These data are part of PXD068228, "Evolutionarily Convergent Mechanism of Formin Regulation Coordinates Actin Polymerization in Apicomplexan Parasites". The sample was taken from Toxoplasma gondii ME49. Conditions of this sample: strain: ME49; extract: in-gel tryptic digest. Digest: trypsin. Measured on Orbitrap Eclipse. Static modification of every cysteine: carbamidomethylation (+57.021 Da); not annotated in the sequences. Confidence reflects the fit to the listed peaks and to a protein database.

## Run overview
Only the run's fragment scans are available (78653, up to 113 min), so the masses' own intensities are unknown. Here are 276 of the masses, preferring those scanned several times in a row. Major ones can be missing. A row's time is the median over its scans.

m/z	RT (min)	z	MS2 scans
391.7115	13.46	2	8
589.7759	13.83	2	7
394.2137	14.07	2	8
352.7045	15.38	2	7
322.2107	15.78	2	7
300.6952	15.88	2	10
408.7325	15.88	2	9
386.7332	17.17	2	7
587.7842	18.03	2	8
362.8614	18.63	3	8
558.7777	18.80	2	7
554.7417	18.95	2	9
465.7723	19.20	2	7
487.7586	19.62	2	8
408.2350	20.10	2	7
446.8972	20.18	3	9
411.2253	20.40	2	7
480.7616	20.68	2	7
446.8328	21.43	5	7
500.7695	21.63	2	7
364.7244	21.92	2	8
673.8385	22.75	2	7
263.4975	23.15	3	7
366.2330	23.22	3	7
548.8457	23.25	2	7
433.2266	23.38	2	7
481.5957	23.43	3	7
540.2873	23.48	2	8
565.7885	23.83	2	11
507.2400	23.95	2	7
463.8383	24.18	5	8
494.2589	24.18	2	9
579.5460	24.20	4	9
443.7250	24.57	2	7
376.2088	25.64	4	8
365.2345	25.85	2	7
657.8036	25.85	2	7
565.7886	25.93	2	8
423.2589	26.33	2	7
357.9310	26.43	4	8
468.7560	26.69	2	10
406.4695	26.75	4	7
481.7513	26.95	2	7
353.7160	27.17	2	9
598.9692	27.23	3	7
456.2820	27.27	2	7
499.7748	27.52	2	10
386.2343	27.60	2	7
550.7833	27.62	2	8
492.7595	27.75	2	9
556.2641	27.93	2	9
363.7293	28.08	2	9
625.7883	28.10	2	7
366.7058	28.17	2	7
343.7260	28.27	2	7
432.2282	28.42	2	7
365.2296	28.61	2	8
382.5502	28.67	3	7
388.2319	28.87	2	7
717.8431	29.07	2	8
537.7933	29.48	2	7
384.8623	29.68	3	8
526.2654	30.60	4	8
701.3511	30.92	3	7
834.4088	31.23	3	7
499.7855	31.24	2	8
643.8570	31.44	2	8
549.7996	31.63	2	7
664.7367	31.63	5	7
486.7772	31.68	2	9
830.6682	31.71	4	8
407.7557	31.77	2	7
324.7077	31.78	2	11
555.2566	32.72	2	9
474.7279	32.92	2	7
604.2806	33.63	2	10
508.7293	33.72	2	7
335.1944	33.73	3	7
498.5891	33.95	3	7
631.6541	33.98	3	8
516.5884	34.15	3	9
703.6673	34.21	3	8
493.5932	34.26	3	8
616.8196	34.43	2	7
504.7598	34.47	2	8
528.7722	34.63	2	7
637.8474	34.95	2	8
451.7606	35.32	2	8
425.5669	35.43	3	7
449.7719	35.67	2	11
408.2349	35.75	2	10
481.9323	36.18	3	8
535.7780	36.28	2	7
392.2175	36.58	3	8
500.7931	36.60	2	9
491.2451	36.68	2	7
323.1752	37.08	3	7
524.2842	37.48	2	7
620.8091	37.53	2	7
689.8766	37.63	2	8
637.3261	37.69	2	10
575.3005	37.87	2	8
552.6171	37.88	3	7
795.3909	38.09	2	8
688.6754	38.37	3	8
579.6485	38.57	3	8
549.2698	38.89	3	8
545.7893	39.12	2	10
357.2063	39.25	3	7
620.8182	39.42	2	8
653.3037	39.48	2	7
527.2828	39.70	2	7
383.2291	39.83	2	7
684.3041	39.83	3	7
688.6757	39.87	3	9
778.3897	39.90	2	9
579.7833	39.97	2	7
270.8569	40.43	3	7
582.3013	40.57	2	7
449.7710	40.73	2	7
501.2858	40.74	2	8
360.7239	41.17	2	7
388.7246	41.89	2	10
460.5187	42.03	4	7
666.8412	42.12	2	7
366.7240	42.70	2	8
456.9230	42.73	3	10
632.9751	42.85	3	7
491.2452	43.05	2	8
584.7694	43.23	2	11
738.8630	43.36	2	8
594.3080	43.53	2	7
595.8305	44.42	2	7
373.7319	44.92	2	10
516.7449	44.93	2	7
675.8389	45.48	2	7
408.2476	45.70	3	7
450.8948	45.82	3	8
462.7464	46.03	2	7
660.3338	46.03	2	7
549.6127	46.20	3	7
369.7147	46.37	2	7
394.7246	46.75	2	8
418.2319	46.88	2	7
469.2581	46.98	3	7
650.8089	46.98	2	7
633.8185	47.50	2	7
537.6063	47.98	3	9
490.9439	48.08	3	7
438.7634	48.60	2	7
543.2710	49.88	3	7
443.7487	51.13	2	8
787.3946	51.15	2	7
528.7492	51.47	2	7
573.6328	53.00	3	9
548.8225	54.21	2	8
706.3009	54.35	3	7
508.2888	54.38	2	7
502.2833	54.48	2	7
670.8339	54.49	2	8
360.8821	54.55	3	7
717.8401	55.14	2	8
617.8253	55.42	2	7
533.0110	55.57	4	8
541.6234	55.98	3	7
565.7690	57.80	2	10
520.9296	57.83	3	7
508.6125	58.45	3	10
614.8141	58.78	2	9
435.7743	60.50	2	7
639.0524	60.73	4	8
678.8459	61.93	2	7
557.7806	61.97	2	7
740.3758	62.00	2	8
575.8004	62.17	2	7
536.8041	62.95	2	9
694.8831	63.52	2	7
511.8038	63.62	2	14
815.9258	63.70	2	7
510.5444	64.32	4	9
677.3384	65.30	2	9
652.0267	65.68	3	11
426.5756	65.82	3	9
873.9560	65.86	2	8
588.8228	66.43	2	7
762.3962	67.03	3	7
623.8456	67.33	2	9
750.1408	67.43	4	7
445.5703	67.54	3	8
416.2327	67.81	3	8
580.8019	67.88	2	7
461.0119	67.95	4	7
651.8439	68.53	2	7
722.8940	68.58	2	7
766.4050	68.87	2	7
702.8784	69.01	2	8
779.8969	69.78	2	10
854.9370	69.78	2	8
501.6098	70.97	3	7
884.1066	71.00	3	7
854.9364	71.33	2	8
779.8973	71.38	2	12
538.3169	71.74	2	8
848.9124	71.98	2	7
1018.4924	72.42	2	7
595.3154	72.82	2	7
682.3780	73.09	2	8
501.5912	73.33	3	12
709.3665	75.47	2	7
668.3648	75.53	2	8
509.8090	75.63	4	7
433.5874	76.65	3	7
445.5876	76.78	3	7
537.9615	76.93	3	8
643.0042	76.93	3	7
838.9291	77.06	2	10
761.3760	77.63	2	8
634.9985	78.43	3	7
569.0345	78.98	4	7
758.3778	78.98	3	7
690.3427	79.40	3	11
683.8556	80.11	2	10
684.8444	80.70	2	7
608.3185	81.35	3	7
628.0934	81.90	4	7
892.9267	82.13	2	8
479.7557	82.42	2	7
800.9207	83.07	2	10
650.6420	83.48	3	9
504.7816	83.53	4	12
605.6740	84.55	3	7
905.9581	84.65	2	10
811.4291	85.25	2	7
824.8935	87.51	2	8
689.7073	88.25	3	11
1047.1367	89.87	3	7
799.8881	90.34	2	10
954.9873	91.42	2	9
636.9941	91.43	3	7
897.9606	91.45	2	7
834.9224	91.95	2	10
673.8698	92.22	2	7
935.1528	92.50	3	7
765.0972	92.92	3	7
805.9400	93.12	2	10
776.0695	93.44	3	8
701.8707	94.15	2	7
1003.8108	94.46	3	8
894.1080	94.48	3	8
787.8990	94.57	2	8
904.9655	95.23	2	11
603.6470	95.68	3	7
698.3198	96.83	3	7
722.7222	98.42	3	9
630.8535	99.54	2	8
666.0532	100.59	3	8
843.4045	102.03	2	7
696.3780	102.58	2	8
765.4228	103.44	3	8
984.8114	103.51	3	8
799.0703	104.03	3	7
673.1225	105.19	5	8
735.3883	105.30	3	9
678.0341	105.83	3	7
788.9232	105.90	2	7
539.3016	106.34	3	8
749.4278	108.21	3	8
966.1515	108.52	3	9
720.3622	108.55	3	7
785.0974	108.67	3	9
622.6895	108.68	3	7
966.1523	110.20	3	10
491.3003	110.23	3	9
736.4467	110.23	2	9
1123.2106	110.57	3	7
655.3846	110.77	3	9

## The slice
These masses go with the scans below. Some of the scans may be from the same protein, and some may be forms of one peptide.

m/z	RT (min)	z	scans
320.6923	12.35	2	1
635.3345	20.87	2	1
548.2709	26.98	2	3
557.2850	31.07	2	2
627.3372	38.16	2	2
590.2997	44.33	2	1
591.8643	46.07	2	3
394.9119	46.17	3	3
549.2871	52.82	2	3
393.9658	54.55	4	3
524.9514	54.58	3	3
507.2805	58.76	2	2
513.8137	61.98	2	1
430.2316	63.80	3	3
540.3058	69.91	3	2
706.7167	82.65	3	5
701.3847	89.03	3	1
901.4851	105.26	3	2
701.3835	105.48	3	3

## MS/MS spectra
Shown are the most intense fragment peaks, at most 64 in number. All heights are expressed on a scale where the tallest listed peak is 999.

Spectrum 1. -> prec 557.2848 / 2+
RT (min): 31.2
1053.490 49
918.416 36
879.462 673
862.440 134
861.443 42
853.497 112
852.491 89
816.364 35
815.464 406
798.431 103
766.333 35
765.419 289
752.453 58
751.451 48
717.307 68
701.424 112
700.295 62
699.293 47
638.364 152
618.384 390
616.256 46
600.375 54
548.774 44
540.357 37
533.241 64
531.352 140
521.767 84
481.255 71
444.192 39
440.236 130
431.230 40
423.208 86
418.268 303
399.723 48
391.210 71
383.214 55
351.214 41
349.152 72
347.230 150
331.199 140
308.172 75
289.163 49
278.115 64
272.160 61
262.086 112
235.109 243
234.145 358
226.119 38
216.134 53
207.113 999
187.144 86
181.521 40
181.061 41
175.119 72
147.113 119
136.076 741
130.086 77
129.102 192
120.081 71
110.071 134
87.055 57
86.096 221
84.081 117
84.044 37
Leading candidate: AYNM[+15.9949]SIALSK (0.99)
Matched peaks: [(207.11, "a2"), (136.08, "immonium Y"), (879.46, "y8"), (815.46, "y8-CH4SO"), (618.38, "y6"), (234.15, "y2"), (418.27, "y4"), (765.42, "y7"), (235.11, "b2"), (86.10, "immonium L/I"), (129.10, "y1-H2O"), (347.23, "y3"), (531.35, "y5"), (862.44, "y8-NH3"), (440.24, "y8(2+)"), (147.11, "y1"), (84.08, "immonium K-NH3"), (701.42, "y7-CH4SO"), (262.09, "int NM[+15.9949]"), (521.77, "y9(2+)"), (130.09, "y1-NH3"), (349.15, "b3"), (278.12, "int YN"), (272.16, "int SIA"), (87.06, "immonium N"), (383.21, "y7(2+)"), (600.38, "y6-H2O"), (216.13, "y2-H2O"), (548.77, "p-NH3(2+)"), (351.21, "y7-CH4SO(2+)"), (431.23, "y8-H2O(2+)")]

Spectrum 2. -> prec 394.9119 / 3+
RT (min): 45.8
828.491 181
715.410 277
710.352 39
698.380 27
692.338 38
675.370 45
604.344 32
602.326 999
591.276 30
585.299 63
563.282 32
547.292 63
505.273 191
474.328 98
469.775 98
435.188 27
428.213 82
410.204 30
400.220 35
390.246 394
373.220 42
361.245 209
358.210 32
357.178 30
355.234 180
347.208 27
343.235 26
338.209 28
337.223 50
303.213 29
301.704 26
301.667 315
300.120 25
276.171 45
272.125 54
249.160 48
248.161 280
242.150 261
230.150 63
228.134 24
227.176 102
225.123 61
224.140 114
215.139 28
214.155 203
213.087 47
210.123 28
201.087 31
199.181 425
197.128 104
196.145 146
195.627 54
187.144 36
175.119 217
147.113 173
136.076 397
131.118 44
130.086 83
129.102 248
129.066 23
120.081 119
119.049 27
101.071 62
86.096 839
Leading candidate: IIQLLPDSKR (0.99)
Matched peaks: [(602.33, "y5"), (86.10, "immonium L/I"), (199.18, "a2"), (390.25, "y3"), (301.67, "y5(2+)"), (715.41, "y6"), (242.15, "int IQ"), (175.12, "y1"), (214.16, "int IQ-CO"), (505.27, "y4"), (828.49, "y7"), (355.23, "b3"), (227.18, "b2"), (469.78, "y8-H2O(2+)"), (428.21, "int PDSK"), (585.30, "y5-NH3"), (101.07, "immonium Q"), (195.63, "y3(2+)"), (337.22, "b3-H2O"), (213.09, "int PD"), (373.22, "y3-NH3"), (358.21, "y6(2+)"), (303.21, "y2"), (338.21, "b3-NH3"), (698.38, "y6-NH3"), (300.12, "int PDS")]

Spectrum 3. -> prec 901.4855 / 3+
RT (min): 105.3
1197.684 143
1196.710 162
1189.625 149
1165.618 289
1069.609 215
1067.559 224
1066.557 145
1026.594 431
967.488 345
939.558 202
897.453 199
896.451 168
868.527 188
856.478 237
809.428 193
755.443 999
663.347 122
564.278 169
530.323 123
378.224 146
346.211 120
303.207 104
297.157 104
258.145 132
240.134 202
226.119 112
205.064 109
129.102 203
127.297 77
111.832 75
Leading candidate: EKPTFGDTSLLLGM[+15.9949]GLSALPQALAQK (0.90)
Matched peaks: [(755.44, "y7"), (1026.59, "y10"), (1165.62, "y23-H2O(2+)"), (129.10, "y1-H2O"), (240.13, "b2-H2O"), (939.56, "y9"), (868.53, "y8"), (1196.71, "y12"), (1189.63, "b11"), (378.22, "y7(2+)"), (258.15, "b2"), (530.32, "y5"), (346.21, "y3"), (226.12, "int PQ"), (205.06, "int GM[+15.9949]"), (297.16, "int PQA")]
Probable co-eluting peptide: VTGLTGDVLPPQTASVVVASSEFSLAR (3+, m/z 901.15): b9 856.48, y8 896.45, y9 967.49, y10 1066.56

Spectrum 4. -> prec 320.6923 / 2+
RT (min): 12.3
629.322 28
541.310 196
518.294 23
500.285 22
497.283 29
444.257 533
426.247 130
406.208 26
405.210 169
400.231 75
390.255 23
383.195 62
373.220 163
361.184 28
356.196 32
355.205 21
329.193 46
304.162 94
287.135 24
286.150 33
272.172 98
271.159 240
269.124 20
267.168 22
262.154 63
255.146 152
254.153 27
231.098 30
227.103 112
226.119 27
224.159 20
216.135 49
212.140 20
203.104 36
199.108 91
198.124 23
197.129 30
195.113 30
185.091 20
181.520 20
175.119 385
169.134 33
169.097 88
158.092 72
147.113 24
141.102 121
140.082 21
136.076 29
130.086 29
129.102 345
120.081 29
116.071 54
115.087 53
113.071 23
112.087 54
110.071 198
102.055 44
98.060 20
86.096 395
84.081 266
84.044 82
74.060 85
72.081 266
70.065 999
Leading candidate: none found

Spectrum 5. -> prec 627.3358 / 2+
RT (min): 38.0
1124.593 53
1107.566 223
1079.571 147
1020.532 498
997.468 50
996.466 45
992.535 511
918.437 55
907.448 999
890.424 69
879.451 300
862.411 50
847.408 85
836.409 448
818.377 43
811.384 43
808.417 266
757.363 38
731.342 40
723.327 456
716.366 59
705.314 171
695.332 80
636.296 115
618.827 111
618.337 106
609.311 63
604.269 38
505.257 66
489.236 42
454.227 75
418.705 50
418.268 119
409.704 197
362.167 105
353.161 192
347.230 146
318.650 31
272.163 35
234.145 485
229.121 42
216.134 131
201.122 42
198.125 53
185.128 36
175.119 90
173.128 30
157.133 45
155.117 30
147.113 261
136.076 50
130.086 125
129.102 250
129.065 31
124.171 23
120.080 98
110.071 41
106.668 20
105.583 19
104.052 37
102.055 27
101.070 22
Relative to scan 1, the neutral mass is about 140.10 Da heavier. The peaks in common include that scan's y1, y2, y3 and y4.
Leading candidate: RAYNMSIALSK (0.99)
Matched peaks: [(907.45, "b8"), (992.54, "a9"), (1020.53, "b9"), (234.15, "y2"), (723.33, "b6"), (836.41, "b7"), (879.45, "a8"), (808.42, "a7"), (147.11, "y1"), (129.10, "y1-H2O"), (1107.57, "b10"), (409.70, "b7-H2O(2+)"), (353.16, "b6-H2O(2+)"), (705.31, "b6-H2O"), (1079.57, "a10"), (347.23, "y3"), (216.13, "y2-H2O"), (130.09, "y1-NH3"), (418.27, "y4"), (636.30, "b5"), (618.83, "p-NH3(2+)"), (618.34, "p-H2O(2+)"), (362.17, "b6(2+)"), (695.33, "a6"), (454.23, "b8(2+)"), (890.42, "b8-NH3"), (505.26, "b4"), (136.08, "immonium Y"), (418.71, "b7(2+)"), (157.13, "int IA-CO"), (201.12, "int SI"), (104.05, "immonium M"), (185.13, "int IA"), (272.16, "int SIA"), (318.65, "b5(2+)"), (173.13, "int SI-CO")]

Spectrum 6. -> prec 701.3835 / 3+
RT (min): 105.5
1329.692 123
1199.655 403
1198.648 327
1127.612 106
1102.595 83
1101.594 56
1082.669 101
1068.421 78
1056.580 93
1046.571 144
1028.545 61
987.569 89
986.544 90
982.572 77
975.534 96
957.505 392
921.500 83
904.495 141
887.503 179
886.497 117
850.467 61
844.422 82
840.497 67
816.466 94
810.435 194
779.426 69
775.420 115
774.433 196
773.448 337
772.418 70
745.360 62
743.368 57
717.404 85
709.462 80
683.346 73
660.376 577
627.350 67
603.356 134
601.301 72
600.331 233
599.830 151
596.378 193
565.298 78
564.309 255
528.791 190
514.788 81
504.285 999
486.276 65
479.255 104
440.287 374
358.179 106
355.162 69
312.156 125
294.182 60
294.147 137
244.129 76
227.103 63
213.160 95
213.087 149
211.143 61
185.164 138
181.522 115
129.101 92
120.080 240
Leading candidate: LVDKPEQFVAAMLGVPLM[+15.9949]K (0.99)
Matched peaks: [(504.29, "y4"), (660.38, "y6"), (1199.66, "b11 M+1"), (957.51, "b8"), (440.29, "y4-CH4SO"), (773.45, "y7"), (1198.65, "b11"), (564.31, "b10(2+)"), (120.08, "immonium F"), (810.44, "b7"), (596.38, "y6-CH4SO"), (528.79, "b9(2+)"), (599.83, "b11(2+)"), (1046.57, "y10"), (904.50, "y8"), (185.16, "a2"), (294.15, "y2"), (603.36, "y5"), (1329.69, "b12"), (775.42, "y14(2+)"), (358.18, "int PLM[+15.9949]"), (1127.61, "b10"), (479.26, "b8(2+)"), (975.53, "y9"), (213.16, "b2"), (1056.58, "b9"), (129.10, "y1-H2O"), (709.46, "y7-CH4SO"), (982.57, "y10-CH4SO"), (244.13, "y4-NH3(2+)"), (601.30, "int PEQFV"), (355.16, "int PEQ"), (840.50, "y8-CH4SO"), (486.28, "y4-H2O"), (227.10, "int PE"), (211.14, "int PL")]

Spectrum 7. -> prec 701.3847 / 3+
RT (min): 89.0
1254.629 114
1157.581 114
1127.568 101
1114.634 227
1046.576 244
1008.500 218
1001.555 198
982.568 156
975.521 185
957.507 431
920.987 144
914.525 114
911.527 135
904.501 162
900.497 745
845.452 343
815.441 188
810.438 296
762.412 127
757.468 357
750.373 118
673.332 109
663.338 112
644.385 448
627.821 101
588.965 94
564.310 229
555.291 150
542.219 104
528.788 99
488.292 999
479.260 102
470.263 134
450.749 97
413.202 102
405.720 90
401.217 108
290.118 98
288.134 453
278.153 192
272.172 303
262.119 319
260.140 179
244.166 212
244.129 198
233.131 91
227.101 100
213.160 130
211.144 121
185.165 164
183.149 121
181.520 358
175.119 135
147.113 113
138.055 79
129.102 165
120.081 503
Same precursor as scan 6, but 16 min earlier. A modification may sit on another residue here, which would move the fragments between the two sites. Shared peaks include scan 6's b2, b7, b8, b8(2+), b9(2+), b10(2+), y8 and y10.
Leading candidate: LVDKPEQFVAAM[+15.9949]LGVPLMK (0.99)
Matched peaks: [(488.29, "y4"), (120.08, "immonium F"), (644.39, "y6"), (957.51, "b8"), (757.47, "y7"), (810.44, "b7"), (1046.58, "y10"), (564.31, "b10(2+)"), (244.13, "int DK"), (278.15, "y2"), (129.10, "y1-H2O"), (185.17, "a2"), (904.50, "y8"), (213.16, "b2"), (183.15, "int PL-CO"), (211.14, "int PL"), (147.11, "y1"), (479.26, "b8(2+)"), (227.10, "int PE"), (528.79, "b9(2+)"), (290.12, "int AAM[+15.9949]"), (405.72, "b7(2+)")]

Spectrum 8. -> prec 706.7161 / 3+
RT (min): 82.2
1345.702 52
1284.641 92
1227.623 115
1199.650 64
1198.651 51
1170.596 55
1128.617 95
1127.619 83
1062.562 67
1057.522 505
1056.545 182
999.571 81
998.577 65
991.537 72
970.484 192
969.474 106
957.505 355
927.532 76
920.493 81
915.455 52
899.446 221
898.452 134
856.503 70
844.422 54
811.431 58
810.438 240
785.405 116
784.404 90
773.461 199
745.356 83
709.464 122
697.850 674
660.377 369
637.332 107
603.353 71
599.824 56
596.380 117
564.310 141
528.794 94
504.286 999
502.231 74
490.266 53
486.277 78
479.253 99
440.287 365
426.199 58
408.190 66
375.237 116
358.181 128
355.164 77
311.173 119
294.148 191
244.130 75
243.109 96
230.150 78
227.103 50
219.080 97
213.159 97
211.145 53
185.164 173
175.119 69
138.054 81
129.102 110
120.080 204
Against scan 7, this peptide measures about 15.99 Da heavier. Recurring here: that scan's b2, b7, b8, b8(2+), b9(2+) and b10(2+). Moved by the same mass: that scan's y2 to 294.15, y4 to 504.29, y6 to 660.38, y7 to 773.46, y8 to 920.49.
Leading candidate: LVDKPEQFVAAM[+15.9949]LGVPLM[+15.9949]K (0.99)
Matched peaks: [(504.29, "y4"), (660.38, "y6"), (440.29, "y4-CH4SO"), (957.51, "b8"), (810.44, "b7"), (120.08, "immonium F"), (773.46, "y7"), (294.15, "y2"), (185.16, "a2"), (564.31, "b10(2+)"), (358.18, "int PLM[+15.9949]"), (709.46, "y7-CH4SO"), (596.38, "y6-CH4SO"), (129.10, "y1-H2O"), (479.25, "b8(2+)"), (213.16, "b2"), (219.08, "int AM[+15.9949]"), (1128.62, "b10 M+1"), (528.79, "b9(2+)"), (1127.62, "b10"), (920.49, "y8"), (230.15, "y2-CH4SO"), (486.28, "y4-H2O"), (355.16, "int PEQ"), (927.53, "y9-CH4SO"), (244.13, "y4-NH3(2+)"), (502.23, "int PEQF"), (991.54, "y9"), (603.35, "y5"), (856.50, "y8-CH4SO"), (1062.56, "y10"), (998.58, "y10-CH4SO"), (1199.65, "b11 M+1"), (599.82, "b11(2+)"), (211.15, "int PL"), (1345.70, "b12"), (1198.65, "b11"), (227.10, "int PE")]
Probable co-eluting peptide: QGGLSANFFDSIR (2+, m/z 706.35): y1 175.12, b3 243.11, y3 375.24, y4 490.27, y5 637.33, y6 784.40, y8 969.47

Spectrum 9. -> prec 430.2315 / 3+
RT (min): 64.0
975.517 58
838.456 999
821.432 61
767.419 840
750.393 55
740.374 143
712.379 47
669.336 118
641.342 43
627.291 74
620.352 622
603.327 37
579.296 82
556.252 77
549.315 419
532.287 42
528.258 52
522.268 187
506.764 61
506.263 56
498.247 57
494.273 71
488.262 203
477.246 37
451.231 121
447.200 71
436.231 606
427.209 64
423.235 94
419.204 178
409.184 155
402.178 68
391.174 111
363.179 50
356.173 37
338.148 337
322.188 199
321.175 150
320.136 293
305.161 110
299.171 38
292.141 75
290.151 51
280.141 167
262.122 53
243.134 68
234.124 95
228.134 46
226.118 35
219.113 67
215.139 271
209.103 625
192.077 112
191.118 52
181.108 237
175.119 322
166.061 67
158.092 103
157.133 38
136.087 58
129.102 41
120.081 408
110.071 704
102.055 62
Leading candidate: LEAHAFALNFR (0.99)
Matched peaks: [(838.46, "y7"), (767.42, "y6"), (110.07, "immonium H"), (209.10, "int AH"), (620.35, "y5"), (436.23, "y3"), (549.32, "y4"), (120.08, "immonium F"), (338.15, "int EAH"), (175.12, "y1"), (320.14, "int EAH-H2O"), (215.14, "a2"), (181.11, "int AH-CO"), (488.26, "y8(2+)"), (322.19, "y2"), (522.27, "b5"), (419.20, "y3-NH3"), (280.14, "int AHA"), (409.18, "int EAHA"), (740.37, "b7"), (451.23, "b4"), (669.34, "b6"), (305.16, "y2-NH3"), (158.09, "y1-NH3"), (423.24, "a4"), (579.30, "y10-H2O(2+)"), (494.27, "a5"), (243.13, "b2"), (219.11, "int AF"), (427.21, "int AHAF"), (102.06, "immonium E"), (821.43, "y7-NH3"), (975.52, "y8"), (750.39, "y6-NH3"), (191.12, "int AF-CO"), (290.15, "int AFA"), (712.38, "a7"), (228.13, "int LN"), (641.34, "a6"), (532.29, "y4-NH3"), (299.17, "int ALN"), (356.17, "int HAF"), (603.33, "y5-NH3"), (226.12, "b4(2+)")]

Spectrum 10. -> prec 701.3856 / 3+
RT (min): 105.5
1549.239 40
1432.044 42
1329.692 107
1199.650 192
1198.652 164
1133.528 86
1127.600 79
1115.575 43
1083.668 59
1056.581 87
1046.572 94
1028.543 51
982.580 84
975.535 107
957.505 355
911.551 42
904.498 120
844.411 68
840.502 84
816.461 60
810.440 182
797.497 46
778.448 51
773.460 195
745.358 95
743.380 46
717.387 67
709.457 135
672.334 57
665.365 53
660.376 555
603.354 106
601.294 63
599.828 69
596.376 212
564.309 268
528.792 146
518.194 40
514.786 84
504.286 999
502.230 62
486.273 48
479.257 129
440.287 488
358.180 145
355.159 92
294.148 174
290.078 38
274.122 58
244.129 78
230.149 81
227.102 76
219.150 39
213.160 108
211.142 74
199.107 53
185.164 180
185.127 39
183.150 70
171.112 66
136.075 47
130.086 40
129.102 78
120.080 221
The same precursor as scan 7, but 16 min later. A modification may sit on another residue here, which would move the fragments between the two sites. Shared peaks include that scan's b2, b7, b8, b8(2+), b9(2+), b10(2+), y8 and y10.
Leading candidate: LVDKPEQFVAAMLGVPLM[+15.9949]K (0.99)
Matched peaks: [(504.29, "y4"), (660.38, "y6"), (440.29, "y4-CH4SO"), (957.51, "b8"), (564.31, "b10(2+)"), (120.08, "immonium F"), (596.38, "y6-CH4SO"), (773.46, "y7"), (1199.65, "b11 M+1"), (810.44, "b7"), (185.16, "a2"), (294.15, "y2"), (1198.65, "b11"), (528.79, "b9(2+)"), (358.18, "int PLM[+15.9949]"), (709.46, "y7-CH4SO"), (479.26, "b8(2+)"), (904.50, "y8"), (213.16, "b2"), (975.54, "y9"), (1329.69, "b12"), (603.35, "y5"), (1046.57, "y10"), (355.16, "int PEQ"), (1056.58, "b9"), (982.58, "y10-CH4SO"), (840.50, "y8-CH4SO"), (230.15, "y2-CH4SO"), (1127.60, "b10"), (244.13, "y4-NH3(2+)"), (129.10, "y1-H2O"), (227.10, "int PE"), (211.14, "int PL"), (183.15, "int PL-CO"), (599.83, "b11(2+)"), (171.11, "int VA"), (502.23, "int PEQF"), (274.12, "int AAM"), (672.33, "int PEQFVA"), (199.11, "int PE-CO"), (486.27, "y4-H2O"), (130.09, "y1-NH3")]

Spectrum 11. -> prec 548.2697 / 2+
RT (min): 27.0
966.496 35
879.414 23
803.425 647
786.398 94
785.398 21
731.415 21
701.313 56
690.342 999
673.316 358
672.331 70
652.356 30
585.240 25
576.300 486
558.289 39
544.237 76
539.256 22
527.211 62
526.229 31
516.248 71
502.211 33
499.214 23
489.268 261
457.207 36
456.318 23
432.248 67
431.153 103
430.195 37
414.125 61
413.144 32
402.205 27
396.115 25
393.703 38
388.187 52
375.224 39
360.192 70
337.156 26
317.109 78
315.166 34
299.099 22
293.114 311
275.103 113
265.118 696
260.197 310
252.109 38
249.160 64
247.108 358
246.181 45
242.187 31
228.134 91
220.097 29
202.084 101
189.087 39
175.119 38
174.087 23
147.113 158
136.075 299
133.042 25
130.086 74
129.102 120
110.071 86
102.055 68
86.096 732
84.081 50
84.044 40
Leading candidate: EYINSGGDLK (0.99)
Matched peaks: [(690.34, "y7"), (86.10, "immonium L/I"), (265.12, "a2"), (803.43, "y8"), (576.30, "y6"), (673.32, "y7-NH3"), (293.11, "b2"), (260.20, "y2"), (136.08, "immonium Y"), (489.27, "y5"), (147.11, "y1"), (129.10, "y1-H2O"), (275.10, "b2-H2O"), (202.08, "int NS"), (786.40, "y8-NH3"), (228.13, "int IN"), (317.11, "int SGGD"), (130.09, "y1-NH3"), (672.33, "y7-H2O"), (102.06, "a1"), (432.25, "y4"), (388.19, "b3-H2O"), (84.08, "immonium K-NH3"), (84.04, "immonium E-H2O"), (558.29, "y6-H2O"), (375.22, "y3"), (393.70, "y8-NH3(2+)"), (966.50, "y9"), (315.17, "int INS"), (242.19, "y2-H2O"), (174.09, "int NS-CO")]

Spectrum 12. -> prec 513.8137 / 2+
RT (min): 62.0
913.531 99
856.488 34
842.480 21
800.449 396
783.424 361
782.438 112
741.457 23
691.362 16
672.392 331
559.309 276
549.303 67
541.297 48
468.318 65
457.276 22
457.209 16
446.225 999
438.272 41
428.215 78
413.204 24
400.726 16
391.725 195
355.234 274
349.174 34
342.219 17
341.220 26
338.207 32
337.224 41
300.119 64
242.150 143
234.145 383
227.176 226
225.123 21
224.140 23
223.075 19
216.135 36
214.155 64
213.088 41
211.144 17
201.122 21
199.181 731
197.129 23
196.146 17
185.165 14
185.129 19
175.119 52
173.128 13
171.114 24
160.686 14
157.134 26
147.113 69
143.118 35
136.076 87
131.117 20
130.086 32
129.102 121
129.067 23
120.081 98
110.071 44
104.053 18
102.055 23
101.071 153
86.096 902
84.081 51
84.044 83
Relative to scan 2, the neutral mass is about 156.10 Da lighter. The peaks in common include scan 2's b2 and b3. Moved by the same mass: scan 2's y2 to 147.11 (y1 here), y3 to 234.15 (y2 here), y4 to 349.17 (y3 here), y5 to 446.23 (y4 here), y6 to 559.31 (y5 here).
Leading candidate: IIQLLPDSK (0.99)
Matched peaks: [(446.23, "y4"), (86.10, "immonium L/I"), (199.18, "a2"), (800.45, "y7"), (234.15, "y2"), (783.42, "y7-NH3"), (672.39, "y6"), (559.31, "y5"), (355.23, "b3"), (227.18, "b2"), (391.73, "y7-H2O(2+)"), (101.07, "immonium Q"), (242.15, "int IQ"), (129.10, "y1-H2O"), (782.44, "y7-H2O"), (913.53, "y8"), (84.04, "immonium Q-NH3"), (428.22, "y4-H2O"), (147.11, "y1"), (468.32, "b4"), (300.12, "int PDS"), (214.16, "int IQ-CO"), (84.08, "immonium K-NH3"), (541.30, "y5-H2O"), (337.22, "b3-H2O"), (213.09, "int PD"), (216.14, "y2-H2O"), (349.17, "y3"), (130.09, "y1-NH3"), (338.21, "b3-NH3"), (413.20, "int LPDS"), (457.28, "y8(2+)"), (211.14, "int LP"), (400.73, "y7(2+)")]

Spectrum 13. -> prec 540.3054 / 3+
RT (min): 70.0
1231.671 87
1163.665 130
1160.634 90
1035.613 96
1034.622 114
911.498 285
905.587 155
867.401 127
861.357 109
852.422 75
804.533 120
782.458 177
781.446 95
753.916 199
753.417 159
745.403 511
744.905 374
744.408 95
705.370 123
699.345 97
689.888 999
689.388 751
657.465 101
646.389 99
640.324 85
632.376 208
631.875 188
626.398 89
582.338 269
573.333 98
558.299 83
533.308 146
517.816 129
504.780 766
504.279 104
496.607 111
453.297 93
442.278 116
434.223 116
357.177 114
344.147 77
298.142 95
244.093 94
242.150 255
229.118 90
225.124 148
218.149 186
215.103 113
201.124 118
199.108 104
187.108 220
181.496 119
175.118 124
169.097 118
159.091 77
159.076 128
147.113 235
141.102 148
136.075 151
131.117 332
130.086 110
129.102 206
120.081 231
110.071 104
Leading candidate: LQDVEETFAK[+42.0470]VVAK (0.85)
Matched peaks: [(689.89, "y12(2+) M+1"), (689.39, "y12(2+)"), (745.40, "y13-NH3(2+) M+1"), (744.91, "y13-NH3(2+)"), (582.34, "y10(2+)"), (242.15, "b2"), (147.11, "y1"), (120.08, "immonium F"), (632.38, "y11(2+) M+1"), (129.10, "y1-H2O"), (753.92, "y13(2+) M+1"), (631.88, "y11(2+)"), (218.15, "y2"), (753.42, "y13(2+)"), (905.59, "y8"), (225.12, "b2-NH3"), (1163.67, "y10"), (517.82, "y9(2+)"), (804.53, "y7"), (201.12, "y2-NH3"), (1034.62, "y9"), (357.18, "b3"), (130.09, "y1-NH3"), (657.47, "y6"), (573.33, "y10-H2O(2+)"), (744.41, "y13-H2O(2+)"), (453.30, "y8(2+)"), (344.15, "int DVE")]

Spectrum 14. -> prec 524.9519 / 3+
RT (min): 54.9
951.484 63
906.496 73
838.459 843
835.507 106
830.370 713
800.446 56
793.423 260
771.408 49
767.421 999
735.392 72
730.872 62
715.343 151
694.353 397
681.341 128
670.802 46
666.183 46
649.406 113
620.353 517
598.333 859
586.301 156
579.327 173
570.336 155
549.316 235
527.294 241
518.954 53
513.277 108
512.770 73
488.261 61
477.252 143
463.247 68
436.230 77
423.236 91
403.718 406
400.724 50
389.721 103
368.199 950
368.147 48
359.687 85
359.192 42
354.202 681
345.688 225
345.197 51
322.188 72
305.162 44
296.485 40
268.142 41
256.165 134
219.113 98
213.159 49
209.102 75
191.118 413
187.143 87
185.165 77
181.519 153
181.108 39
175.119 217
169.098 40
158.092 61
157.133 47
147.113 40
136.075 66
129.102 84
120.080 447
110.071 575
Against scan 9, this peptide measures about 284.16 Da heavier. The peaks in common include that scan's y1, y2, y3, y4, y5, y6, y7 and y8(2+). Moved by the same mass, divided by the ion's charge: that scan's b2 to 527.29 (b4 here), b4 to 735.39 (b6 here), b4(2+) to 368.20 (b6(2+) here).
Leading candidate: QRLEAHAFALNFR (0.99)
Matched peaks: [(767.42, "y6"), (368.20, "b6(2+)"), (598.33, "b5"), (838.46, "y7"), (110.07, "immonium H"), (620.35, "y5"), (120.08, "immonium F"), (191.12, "b3-NH3(2+)"), (403.72, "b7(2+)"), (527.29, "b4"), (549.32, "y4"), (175.12, "y1"), (570.34, "a5"), (477.25, "b8(2+)"), (359.69, "b6-NH3(2+)"), (436.23, "y3"), (209.10, "int AH"), (512.77, "b9(2+)"), (322.19, "y2"), (735.39, "b6"), (488.26, "y8(2+)"), (158.09, "y1-NH3"), (518.95, "p-H2O(3+)"), (305.16, "y2-NH3"), (359.19, "b6-H2O(2+)"), (268.14, "b2-NH3"), (181.11, "int AH-CO")]
Probable co-eluting peptide: AFDEYTFR (2+, m/z 524.74): b2 219.11, y3 423.24, y4 586.30, y5 715.34, y6 830.37

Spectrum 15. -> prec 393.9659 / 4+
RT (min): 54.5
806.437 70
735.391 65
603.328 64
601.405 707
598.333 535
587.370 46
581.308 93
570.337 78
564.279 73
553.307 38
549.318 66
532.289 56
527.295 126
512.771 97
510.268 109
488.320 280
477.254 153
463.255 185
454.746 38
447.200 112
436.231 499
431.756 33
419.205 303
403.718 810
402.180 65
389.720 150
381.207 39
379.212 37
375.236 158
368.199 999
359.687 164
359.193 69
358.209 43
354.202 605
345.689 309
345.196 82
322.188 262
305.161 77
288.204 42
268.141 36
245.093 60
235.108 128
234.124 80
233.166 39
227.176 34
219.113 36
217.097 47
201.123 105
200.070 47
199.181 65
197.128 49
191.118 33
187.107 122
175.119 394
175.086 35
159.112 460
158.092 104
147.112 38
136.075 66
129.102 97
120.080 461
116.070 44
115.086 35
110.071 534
The same neutral mass as scan 14, at another charge and at about the same time. Recurring here: scan 14's b6(2+), b7(2+), b8(2+), b9(2+), y1, y2, y3 and y4.
Leading candidate: QRLEAHAFALNFR (0.99)
Matched peaks: [(368.20, "b6(2+)"), (403.72, "b7(2+)"), (598.33, "b5"), (110.07, "immonium H"), (436.23, "y3"), (120.08, "immonium F"), (175.12, "y1"), (419.21, "y3-NH3"), (322.19, "y2"), (359.69, "b6-NH3(2+)"), (477.25, "b8(2+)"), (527.30, "b4"), (510.27, "b4-NH3"), (158.09, "y1-NH3"), (512.77, "b9(2+)"), (581.31, "b5-NH3"), (570.34, "a5"), (305.16, "y2-NH3"), (359.19, "b6-H2O(2+)"), (549.32, "y4"), (735.39, "b6"), (603.33, "y5-NH3"), (532.29, "y4-NH3"), (268.14, "b2-NH3"), (219.11, "int AF"), (191.12, "b3-NH3(2+)")]

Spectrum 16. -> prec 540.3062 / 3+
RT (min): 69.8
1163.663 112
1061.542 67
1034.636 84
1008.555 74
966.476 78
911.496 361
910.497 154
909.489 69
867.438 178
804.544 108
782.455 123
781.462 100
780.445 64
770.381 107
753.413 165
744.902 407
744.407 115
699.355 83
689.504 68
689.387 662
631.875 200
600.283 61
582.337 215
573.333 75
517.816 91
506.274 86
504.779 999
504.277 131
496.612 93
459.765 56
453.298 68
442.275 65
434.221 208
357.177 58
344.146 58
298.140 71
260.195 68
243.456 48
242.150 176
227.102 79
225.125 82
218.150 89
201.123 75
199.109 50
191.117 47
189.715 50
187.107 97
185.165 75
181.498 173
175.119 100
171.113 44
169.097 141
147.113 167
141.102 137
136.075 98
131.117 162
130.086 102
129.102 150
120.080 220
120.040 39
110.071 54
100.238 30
The same precursor as scan 13 and at about the same time. The peaks in common include scan 13's y8(2+), y9, y9(2+), y10, y10(2+), y11(2+), y12(2+) and y13(2+).
Leading candidate: LQDVEETFAK[+42.0470]VVAK (0.80)
Matched peaks: [(689.39, "y12(2+)"), (744.90, "y13-NH3(2+)"), (120.08, "immonium F"), (582.34, "y10(2+)"), (631.88, "y11(2+)"), (242.15, "b2"), (147.11, "y1"), (753.41, "y13(2+)"), (129.10, "y1-H2O"), (744.41, "y13-H2O(2+)"), (1163.66, "y10"), (804.54, "y7"), (130.09, "y1-NH3"), (517.82, "y9(2+)"), (218.15, "y2"), (1034.64, "y9"), (225.13, "b2-NH3"), (201.12, "y2-NH3"), (573.33, "y10-H2O(2+)"), (453.30, "y8(2+)"), (357.18, "b3"), (344.15, "int DVE")]

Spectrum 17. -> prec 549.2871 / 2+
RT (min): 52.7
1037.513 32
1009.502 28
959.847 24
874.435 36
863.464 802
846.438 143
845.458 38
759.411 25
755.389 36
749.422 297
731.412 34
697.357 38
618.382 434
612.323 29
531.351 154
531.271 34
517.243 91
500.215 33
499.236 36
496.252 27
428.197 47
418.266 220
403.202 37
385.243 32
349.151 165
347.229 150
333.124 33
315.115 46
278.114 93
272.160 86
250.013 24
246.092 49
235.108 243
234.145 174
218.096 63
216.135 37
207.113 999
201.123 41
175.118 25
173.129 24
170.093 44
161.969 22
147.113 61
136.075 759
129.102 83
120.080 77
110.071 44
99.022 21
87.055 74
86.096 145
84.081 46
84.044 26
Relative to scan 1, the neutral mass is about 16.00 Da lighter. Shared peaks include that scan's b2, b3, y1, y2, y3, y4, y5 and y6. Moved by the same mass: scan 1's y7 to 749.42, y8 to 863.46.
Leading candidate: AYNMSIALSK (0.99)
Matched peaks: [(207.11, "a2"), (863.46, "y8"), (136.08, "immonium Y"), (618.38, "y6"), (749.42, "y7"), (235.11, "b2"), (418.27, "y4"), (234.15, "y2"), (349.15, "b3"), (531.35, "y5"), (347.23, "y3"), (86.10, "immonium L/I"), (846.44, "y8-NH3"), (278.11, "int YN"), (272.16, "int SIA"), (129.10, "y1-H2O"), (87.06, "immonium N"), (218.10, "int NM-CO"), (147.11, "y1"), (246.09, "int NM"), (84.08, "immonium K-NH3"), (315.12, "int NMS-H2O"), (201.12, "int SI"), (845.46, "y8-H2O"), (403.20, "int MSIA"), (216.14, "y2-H2O"), (731.41, "y7-H2O"), (333.12, "int NMS"), (385.24, "int SIAL"), (1009.50, "y9-NH3"), (173.13, "int SI-CO")]

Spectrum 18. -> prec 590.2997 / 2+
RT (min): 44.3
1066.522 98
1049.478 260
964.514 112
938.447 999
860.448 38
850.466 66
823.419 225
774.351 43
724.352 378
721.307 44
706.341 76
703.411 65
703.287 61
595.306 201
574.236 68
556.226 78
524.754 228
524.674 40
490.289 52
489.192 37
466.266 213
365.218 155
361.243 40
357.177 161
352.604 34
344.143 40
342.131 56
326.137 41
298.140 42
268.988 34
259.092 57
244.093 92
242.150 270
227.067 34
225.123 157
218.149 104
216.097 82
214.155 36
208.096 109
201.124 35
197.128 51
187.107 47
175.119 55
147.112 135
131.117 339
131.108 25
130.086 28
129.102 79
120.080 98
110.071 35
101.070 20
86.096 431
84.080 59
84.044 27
Against scan 13, the neutral mass is about 439.31 Da lighter. Recurring here: that scan's b2, b3, y1 and y2. Shifted by that mass: scan 13's y7 to 365.22 (y3 here), y8 to 466.27 (y4 here), y9 to 595.31 (y5 here), y10 to 724.35 (y6 here).
Leading candidate: LQDVEETFAK (0.99)
Matched peaks: [(938.45, "y8"), (86.10, "immonium L/I"), (724.35, "y6"), (242.15, "b2"), (1049.48, "y9-NH3"), (524.75, "y9-H2O(2+)"), (823.42, "y7"), (466.27, "y4"), (595.31, "y5"), (357.18, "b3"), (225.12, "b2-NH3"), (365.22, "y3"), (147.11, "y1"), (218.15, "y2"), (120.08, "immonium F"), (244.09, "int QD"), (216.10, "int QD-CO"), (129.10, "y1-H2O"), (706.34, "y6-H2O"), (84.08, "immonium K-NH3"), (259.09, "int EE"), (326.14, "int DVE-H2O"), (344.14, "int DVE"), (214.16, "a2"), (201.12, "y2-NH3"), (130.09, "y1-NH3"), (84.04, "immonium E-H2O"), (101.07, "immonium Q")]

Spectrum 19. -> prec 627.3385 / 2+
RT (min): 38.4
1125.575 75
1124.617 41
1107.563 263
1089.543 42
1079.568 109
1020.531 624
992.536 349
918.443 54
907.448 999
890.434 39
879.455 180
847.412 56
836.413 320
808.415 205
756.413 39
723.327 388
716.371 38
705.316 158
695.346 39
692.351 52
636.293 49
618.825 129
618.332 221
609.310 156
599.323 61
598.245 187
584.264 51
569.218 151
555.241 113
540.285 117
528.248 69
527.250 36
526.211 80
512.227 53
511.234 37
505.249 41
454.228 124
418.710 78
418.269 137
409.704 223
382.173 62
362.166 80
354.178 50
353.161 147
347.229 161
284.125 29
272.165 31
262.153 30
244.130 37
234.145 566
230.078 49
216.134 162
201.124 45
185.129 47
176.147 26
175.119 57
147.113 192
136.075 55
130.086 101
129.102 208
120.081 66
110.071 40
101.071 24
Same precursor as scan 5 and at about the same time. The peaks in common include scan 5's b8, b8(2+), b9, b10, y1, y2, y3 and y4.
Leading candidate: RAYNMSIALSK (0.99)
Matched peaks: [(907.45, "b8"), (1020.53, "b9"), (234.15, "y2"), (723.33, "b6"), (992.54, "a9"), (836.41, "b7"), (1107.56, "b10"), (409.70, "b7-H2O(2+)"), (618.33, "p-H2O(2+)"), (129.10, "y1-H2O"), (808.42, "a7"), (147.11, "y1"), (879.46, "a8"), (216.13, "y2-H2O"), (347.23, "y3"), (705.32, "b6-H2O"), (353.16, "b6-H2O(2+)"), (418.27, "y4"), (618.83, "p-NH3(2+)"), (454.23, "b8(2+)"), (540.29, "y10-H2O(2+)"), (1079.57, "y10-H2O"), (130.09, "y1-NH3"), (362.17, "b6(2+)"), (418.71, "b7(2+)"), (136.08, "immonium Y"), (636.29, "b5"), (185.13, "int IA"), (201.12, "int SI"), (505.25, "b4")]

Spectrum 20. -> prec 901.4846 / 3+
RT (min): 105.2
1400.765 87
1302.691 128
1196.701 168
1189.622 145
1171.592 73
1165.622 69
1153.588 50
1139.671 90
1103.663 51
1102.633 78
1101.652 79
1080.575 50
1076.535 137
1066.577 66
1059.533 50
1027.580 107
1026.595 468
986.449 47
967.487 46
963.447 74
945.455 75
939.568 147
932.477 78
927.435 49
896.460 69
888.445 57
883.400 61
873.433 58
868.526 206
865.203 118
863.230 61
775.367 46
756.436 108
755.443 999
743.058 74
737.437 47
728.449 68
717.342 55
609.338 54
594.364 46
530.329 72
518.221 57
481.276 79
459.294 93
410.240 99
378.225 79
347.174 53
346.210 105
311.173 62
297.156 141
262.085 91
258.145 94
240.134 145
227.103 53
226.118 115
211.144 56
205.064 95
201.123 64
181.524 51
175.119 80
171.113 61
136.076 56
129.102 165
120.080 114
The same precursor as scan 3 and at about the same time. The peaks in common include that scan's y3, y5, y7, y7(2+), y8, y9, y10 and y12.
Leading candidate: EKPTFGDTSLLLGM[+15.9949]GLSALPQALAQK (0.99)
Matched peaks: [(755.44, "y7"), (1026.60, "y10"), (868.53, "y8"), (1196.70, "y12"), (129.10, "y1-H2O"), (939.57, "y9"), (1189.62, "b11"), (240.13, "b2-H2O"), (297.16, "int PQA"), (1076.54, "b10"), (1302.69, "b12"), (226.12, "int PQ"), (120.08, "immonium F"), (346.21, "y3"), (410.24, "int ALPQ"), (205.06, "int GM[+15.9949]"), (258.15, "b2"), (459.29, "y4"), (262.09, "int GM[+15.9949]G"), (1139.67, "y11"), (1400.77, "y14"), (481.28, "int PQALA"), (378.23, "y7(2+)"), (963.45, "b9"), (1171.59, "b11-H2O"), (530.33, "y5"), (1165.62, "y23-H2O(2+)"), (201.12, "int SL"), (171.11, "int LG"), (873.43, "b17-H2O(2+)"), (211.14, "int LP"), (609.34, "int PQALAQ"), (775.37, "b7")]

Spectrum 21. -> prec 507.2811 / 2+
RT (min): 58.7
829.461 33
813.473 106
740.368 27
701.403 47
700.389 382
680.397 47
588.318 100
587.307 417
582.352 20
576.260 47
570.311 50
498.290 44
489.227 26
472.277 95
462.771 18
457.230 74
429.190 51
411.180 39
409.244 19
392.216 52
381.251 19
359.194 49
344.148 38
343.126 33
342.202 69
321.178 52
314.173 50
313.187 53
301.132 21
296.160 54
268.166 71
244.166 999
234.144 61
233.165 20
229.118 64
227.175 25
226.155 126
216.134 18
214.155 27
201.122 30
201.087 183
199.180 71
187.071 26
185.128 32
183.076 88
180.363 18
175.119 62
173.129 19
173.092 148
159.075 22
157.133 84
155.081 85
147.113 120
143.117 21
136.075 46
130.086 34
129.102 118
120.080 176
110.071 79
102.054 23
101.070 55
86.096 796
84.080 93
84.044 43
Leading candidate: EAIIDLDPK (0.99)
Matched peaks: [(244.17, "y2"), (86.10, "immonium L/I"), (587.31, "y5"), (700.39, "y6"), (201.09, "b2"), (173.09, "a2"), (226.16, "y2-H2O"), (147.11, "y1"), (129.10, "y1-H2O"), (813.47, "y7"), (472.28, "y4"), (84.08, "immonium K-NH3"), (183.08, "b2-H2O"), (157.13, "int AI-CO"), (457.23, "int IDLD"), (199.18, "int II-CO"), (342.20, "int IID"), (229.12, "int ID"), (296.16, "b3-H2O"), (314.17, "b3"), (359.19, "y3"), (84.04, "immonium E-H2O"), (344.15, "int DLD"), (130.09, "y1-NH3"), (185.13, "int AI"), (201.12, "int ID-CO"), (227.18, "int II"), (102.05, "a1"), (409.24, "b4-H2O")]

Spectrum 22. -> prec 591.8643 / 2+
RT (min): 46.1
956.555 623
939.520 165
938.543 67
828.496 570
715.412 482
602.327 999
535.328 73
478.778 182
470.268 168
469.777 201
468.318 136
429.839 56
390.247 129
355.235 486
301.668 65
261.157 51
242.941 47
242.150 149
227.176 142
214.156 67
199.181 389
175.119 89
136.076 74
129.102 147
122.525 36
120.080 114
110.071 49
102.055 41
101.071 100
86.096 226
Same neutral mass as scan 2, in a different charge state and at about the same time. Recurring here: that scan's b2, b3, y1, y3, y5, y5(2+), y6 and y7.
Leading candidate: IIQLLPDSKR (0.99)
Matched peaks: [(602.33, "y5"), (956.56, "y8"), (828.50, "y7"), (355.24, "b3"), (715.41, "y6"), (199.18, "a2"), (86.10, "immonium L/I"), (469.78, "y8-H2O(2+)"), (478.78, "y8(2+)"), (470.27, "y8-NH3(2+)"), (939.52, "y8-NH3"), (242.15, "int IQ"), (227.18, "b2"), (468.32, "b4"), (390.25, "y3"), (101.07, "immonium Q"), (175.12, "y1"), (535.33, "y9(2+)"), (214.16, "int IQ-CO"), (938.54, "y8-H2O"), (301.67, "y5(2+)")]

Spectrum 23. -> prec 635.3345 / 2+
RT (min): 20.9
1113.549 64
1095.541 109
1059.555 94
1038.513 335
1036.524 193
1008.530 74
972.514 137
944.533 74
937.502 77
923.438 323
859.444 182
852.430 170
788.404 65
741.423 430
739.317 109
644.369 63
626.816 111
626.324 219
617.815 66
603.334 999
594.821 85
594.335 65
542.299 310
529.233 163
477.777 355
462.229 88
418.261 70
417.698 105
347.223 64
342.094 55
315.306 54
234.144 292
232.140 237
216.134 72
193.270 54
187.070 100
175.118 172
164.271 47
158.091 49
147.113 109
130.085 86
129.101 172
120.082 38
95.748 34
Relative to scan 19, this peptide measures about 15.99 Da heavier. Shared peaks include that scan's y1, y2, y3 and y4. Moved by the same mass, divided by the ion's charge: that scan's b6 to 739.32, b8 to 923.44, b8(2+) to 462.23, b9 to 1036.52.
Leading candidate: RAYNM[+15.9949]SIALSK (0.99)
Matched peaks: [(603.33, "p-CH4SO(2+)"), (923.44, "b8"), (234.14, "y2"), (626.32, "p-H2O(2+)"), (1036.52, "b9"), (859.44, "b8-CH4SO"), (129.10, "y1-H2O"), (626.82, "p-NH3(2+)"), (147.11, "y1"), (1095.54, "y10-H2O"), (739.32, "b6"), (417.70, "b7-H2O(2+)"), (1059.56, "b10-CH4SO"), (462.23, "b8(2+)"), (130.09, "y1-NH3"), (1008.53, "a9"), (216.13, "y2-H2O"), (418.26, "y4"), (788.40, "b7-CH4SO"), (1113.55, "y10"), (347.22, "y3")]

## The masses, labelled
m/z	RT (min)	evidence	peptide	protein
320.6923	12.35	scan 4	unknown	-
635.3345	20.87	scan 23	RAYNM[+15.9949]SIALSK	Formin FRM1 (A0A7J6K581)
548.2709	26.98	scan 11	EYINSGGDLK	Formin FRM1 (A0A7J6K581)
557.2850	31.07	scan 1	AYNM[+15.9949]SIALSK	Formin FRM1 (A0A7J6K581)
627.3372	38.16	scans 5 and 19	RAYNMSIALSK	Formin FRM1 (A0A7J6K581)
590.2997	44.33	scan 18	LQDVEETFAK	Formin FRM1 (A0A7J6K581)
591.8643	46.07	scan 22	IIQLLPDSKR	Formin FRM1 (A0A7J6K581)
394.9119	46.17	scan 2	IIQLLPDSKR	Formin FRM1 (A0A7J6K581)
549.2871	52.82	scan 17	AYNMSIALSK	Formin FRM1 (A0A7J6K581)
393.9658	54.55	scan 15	QRLEAHAFALNFR	Formin FRM1 (A0A7J6K581)
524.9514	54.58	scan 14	QRLEAHAFALNFR	Formin FRM1 (A0A7J6K581)
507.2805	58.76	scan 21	EAIIDLDPK	Formin FRM1 (A0A7J6K581)
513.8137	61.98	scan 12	IIQLLPDSK	Formin FRM1 (A0A7J6K581)
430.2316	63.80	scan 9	LEAHAFALNFR	Formin FRM1 (A0A7J6K581)
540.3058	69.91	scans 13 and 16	LQDVEETFAK[+42.0470]VVAK	Formin FRM1 (A0A7J6K581)
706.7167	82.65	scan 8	LVDKPEQFVAAM[+15.9949]LGVPLM[+15.9949]K	Formin FRM1 (A0A7J6K581)
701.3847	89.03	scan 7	LVDKPEQFVAAM[+15.9949]LGVPLMK	Formin FRM1 (A0A7J6K581)
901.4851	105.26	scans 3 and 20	EKPTFGDTSLLLGM[+15.9949]GLSALPQALAQK	Formin FRM1 (A0A7J6K581)
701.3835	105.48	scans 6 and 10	LVDKPEQFVAAMLGVPLM[+15.9949]K	Formin FRM1 (A0A7J6K581)

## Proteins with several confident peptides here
- Scans 1, 2, 3, 5, 6, 7, 8, 9, 10, 11, 12, 13, 14, 15, 17, 18, 19, 20, 21, 22 and 23: 12 peptides of Formin FRM1 (TGRH88_033580, A0A7J6K581). These scans cover residues 4517-4542, 4635-4648, 4658-4677, 4688-4696 and 4721-4762 of its 5011 residues. Scan 16 may belong here too.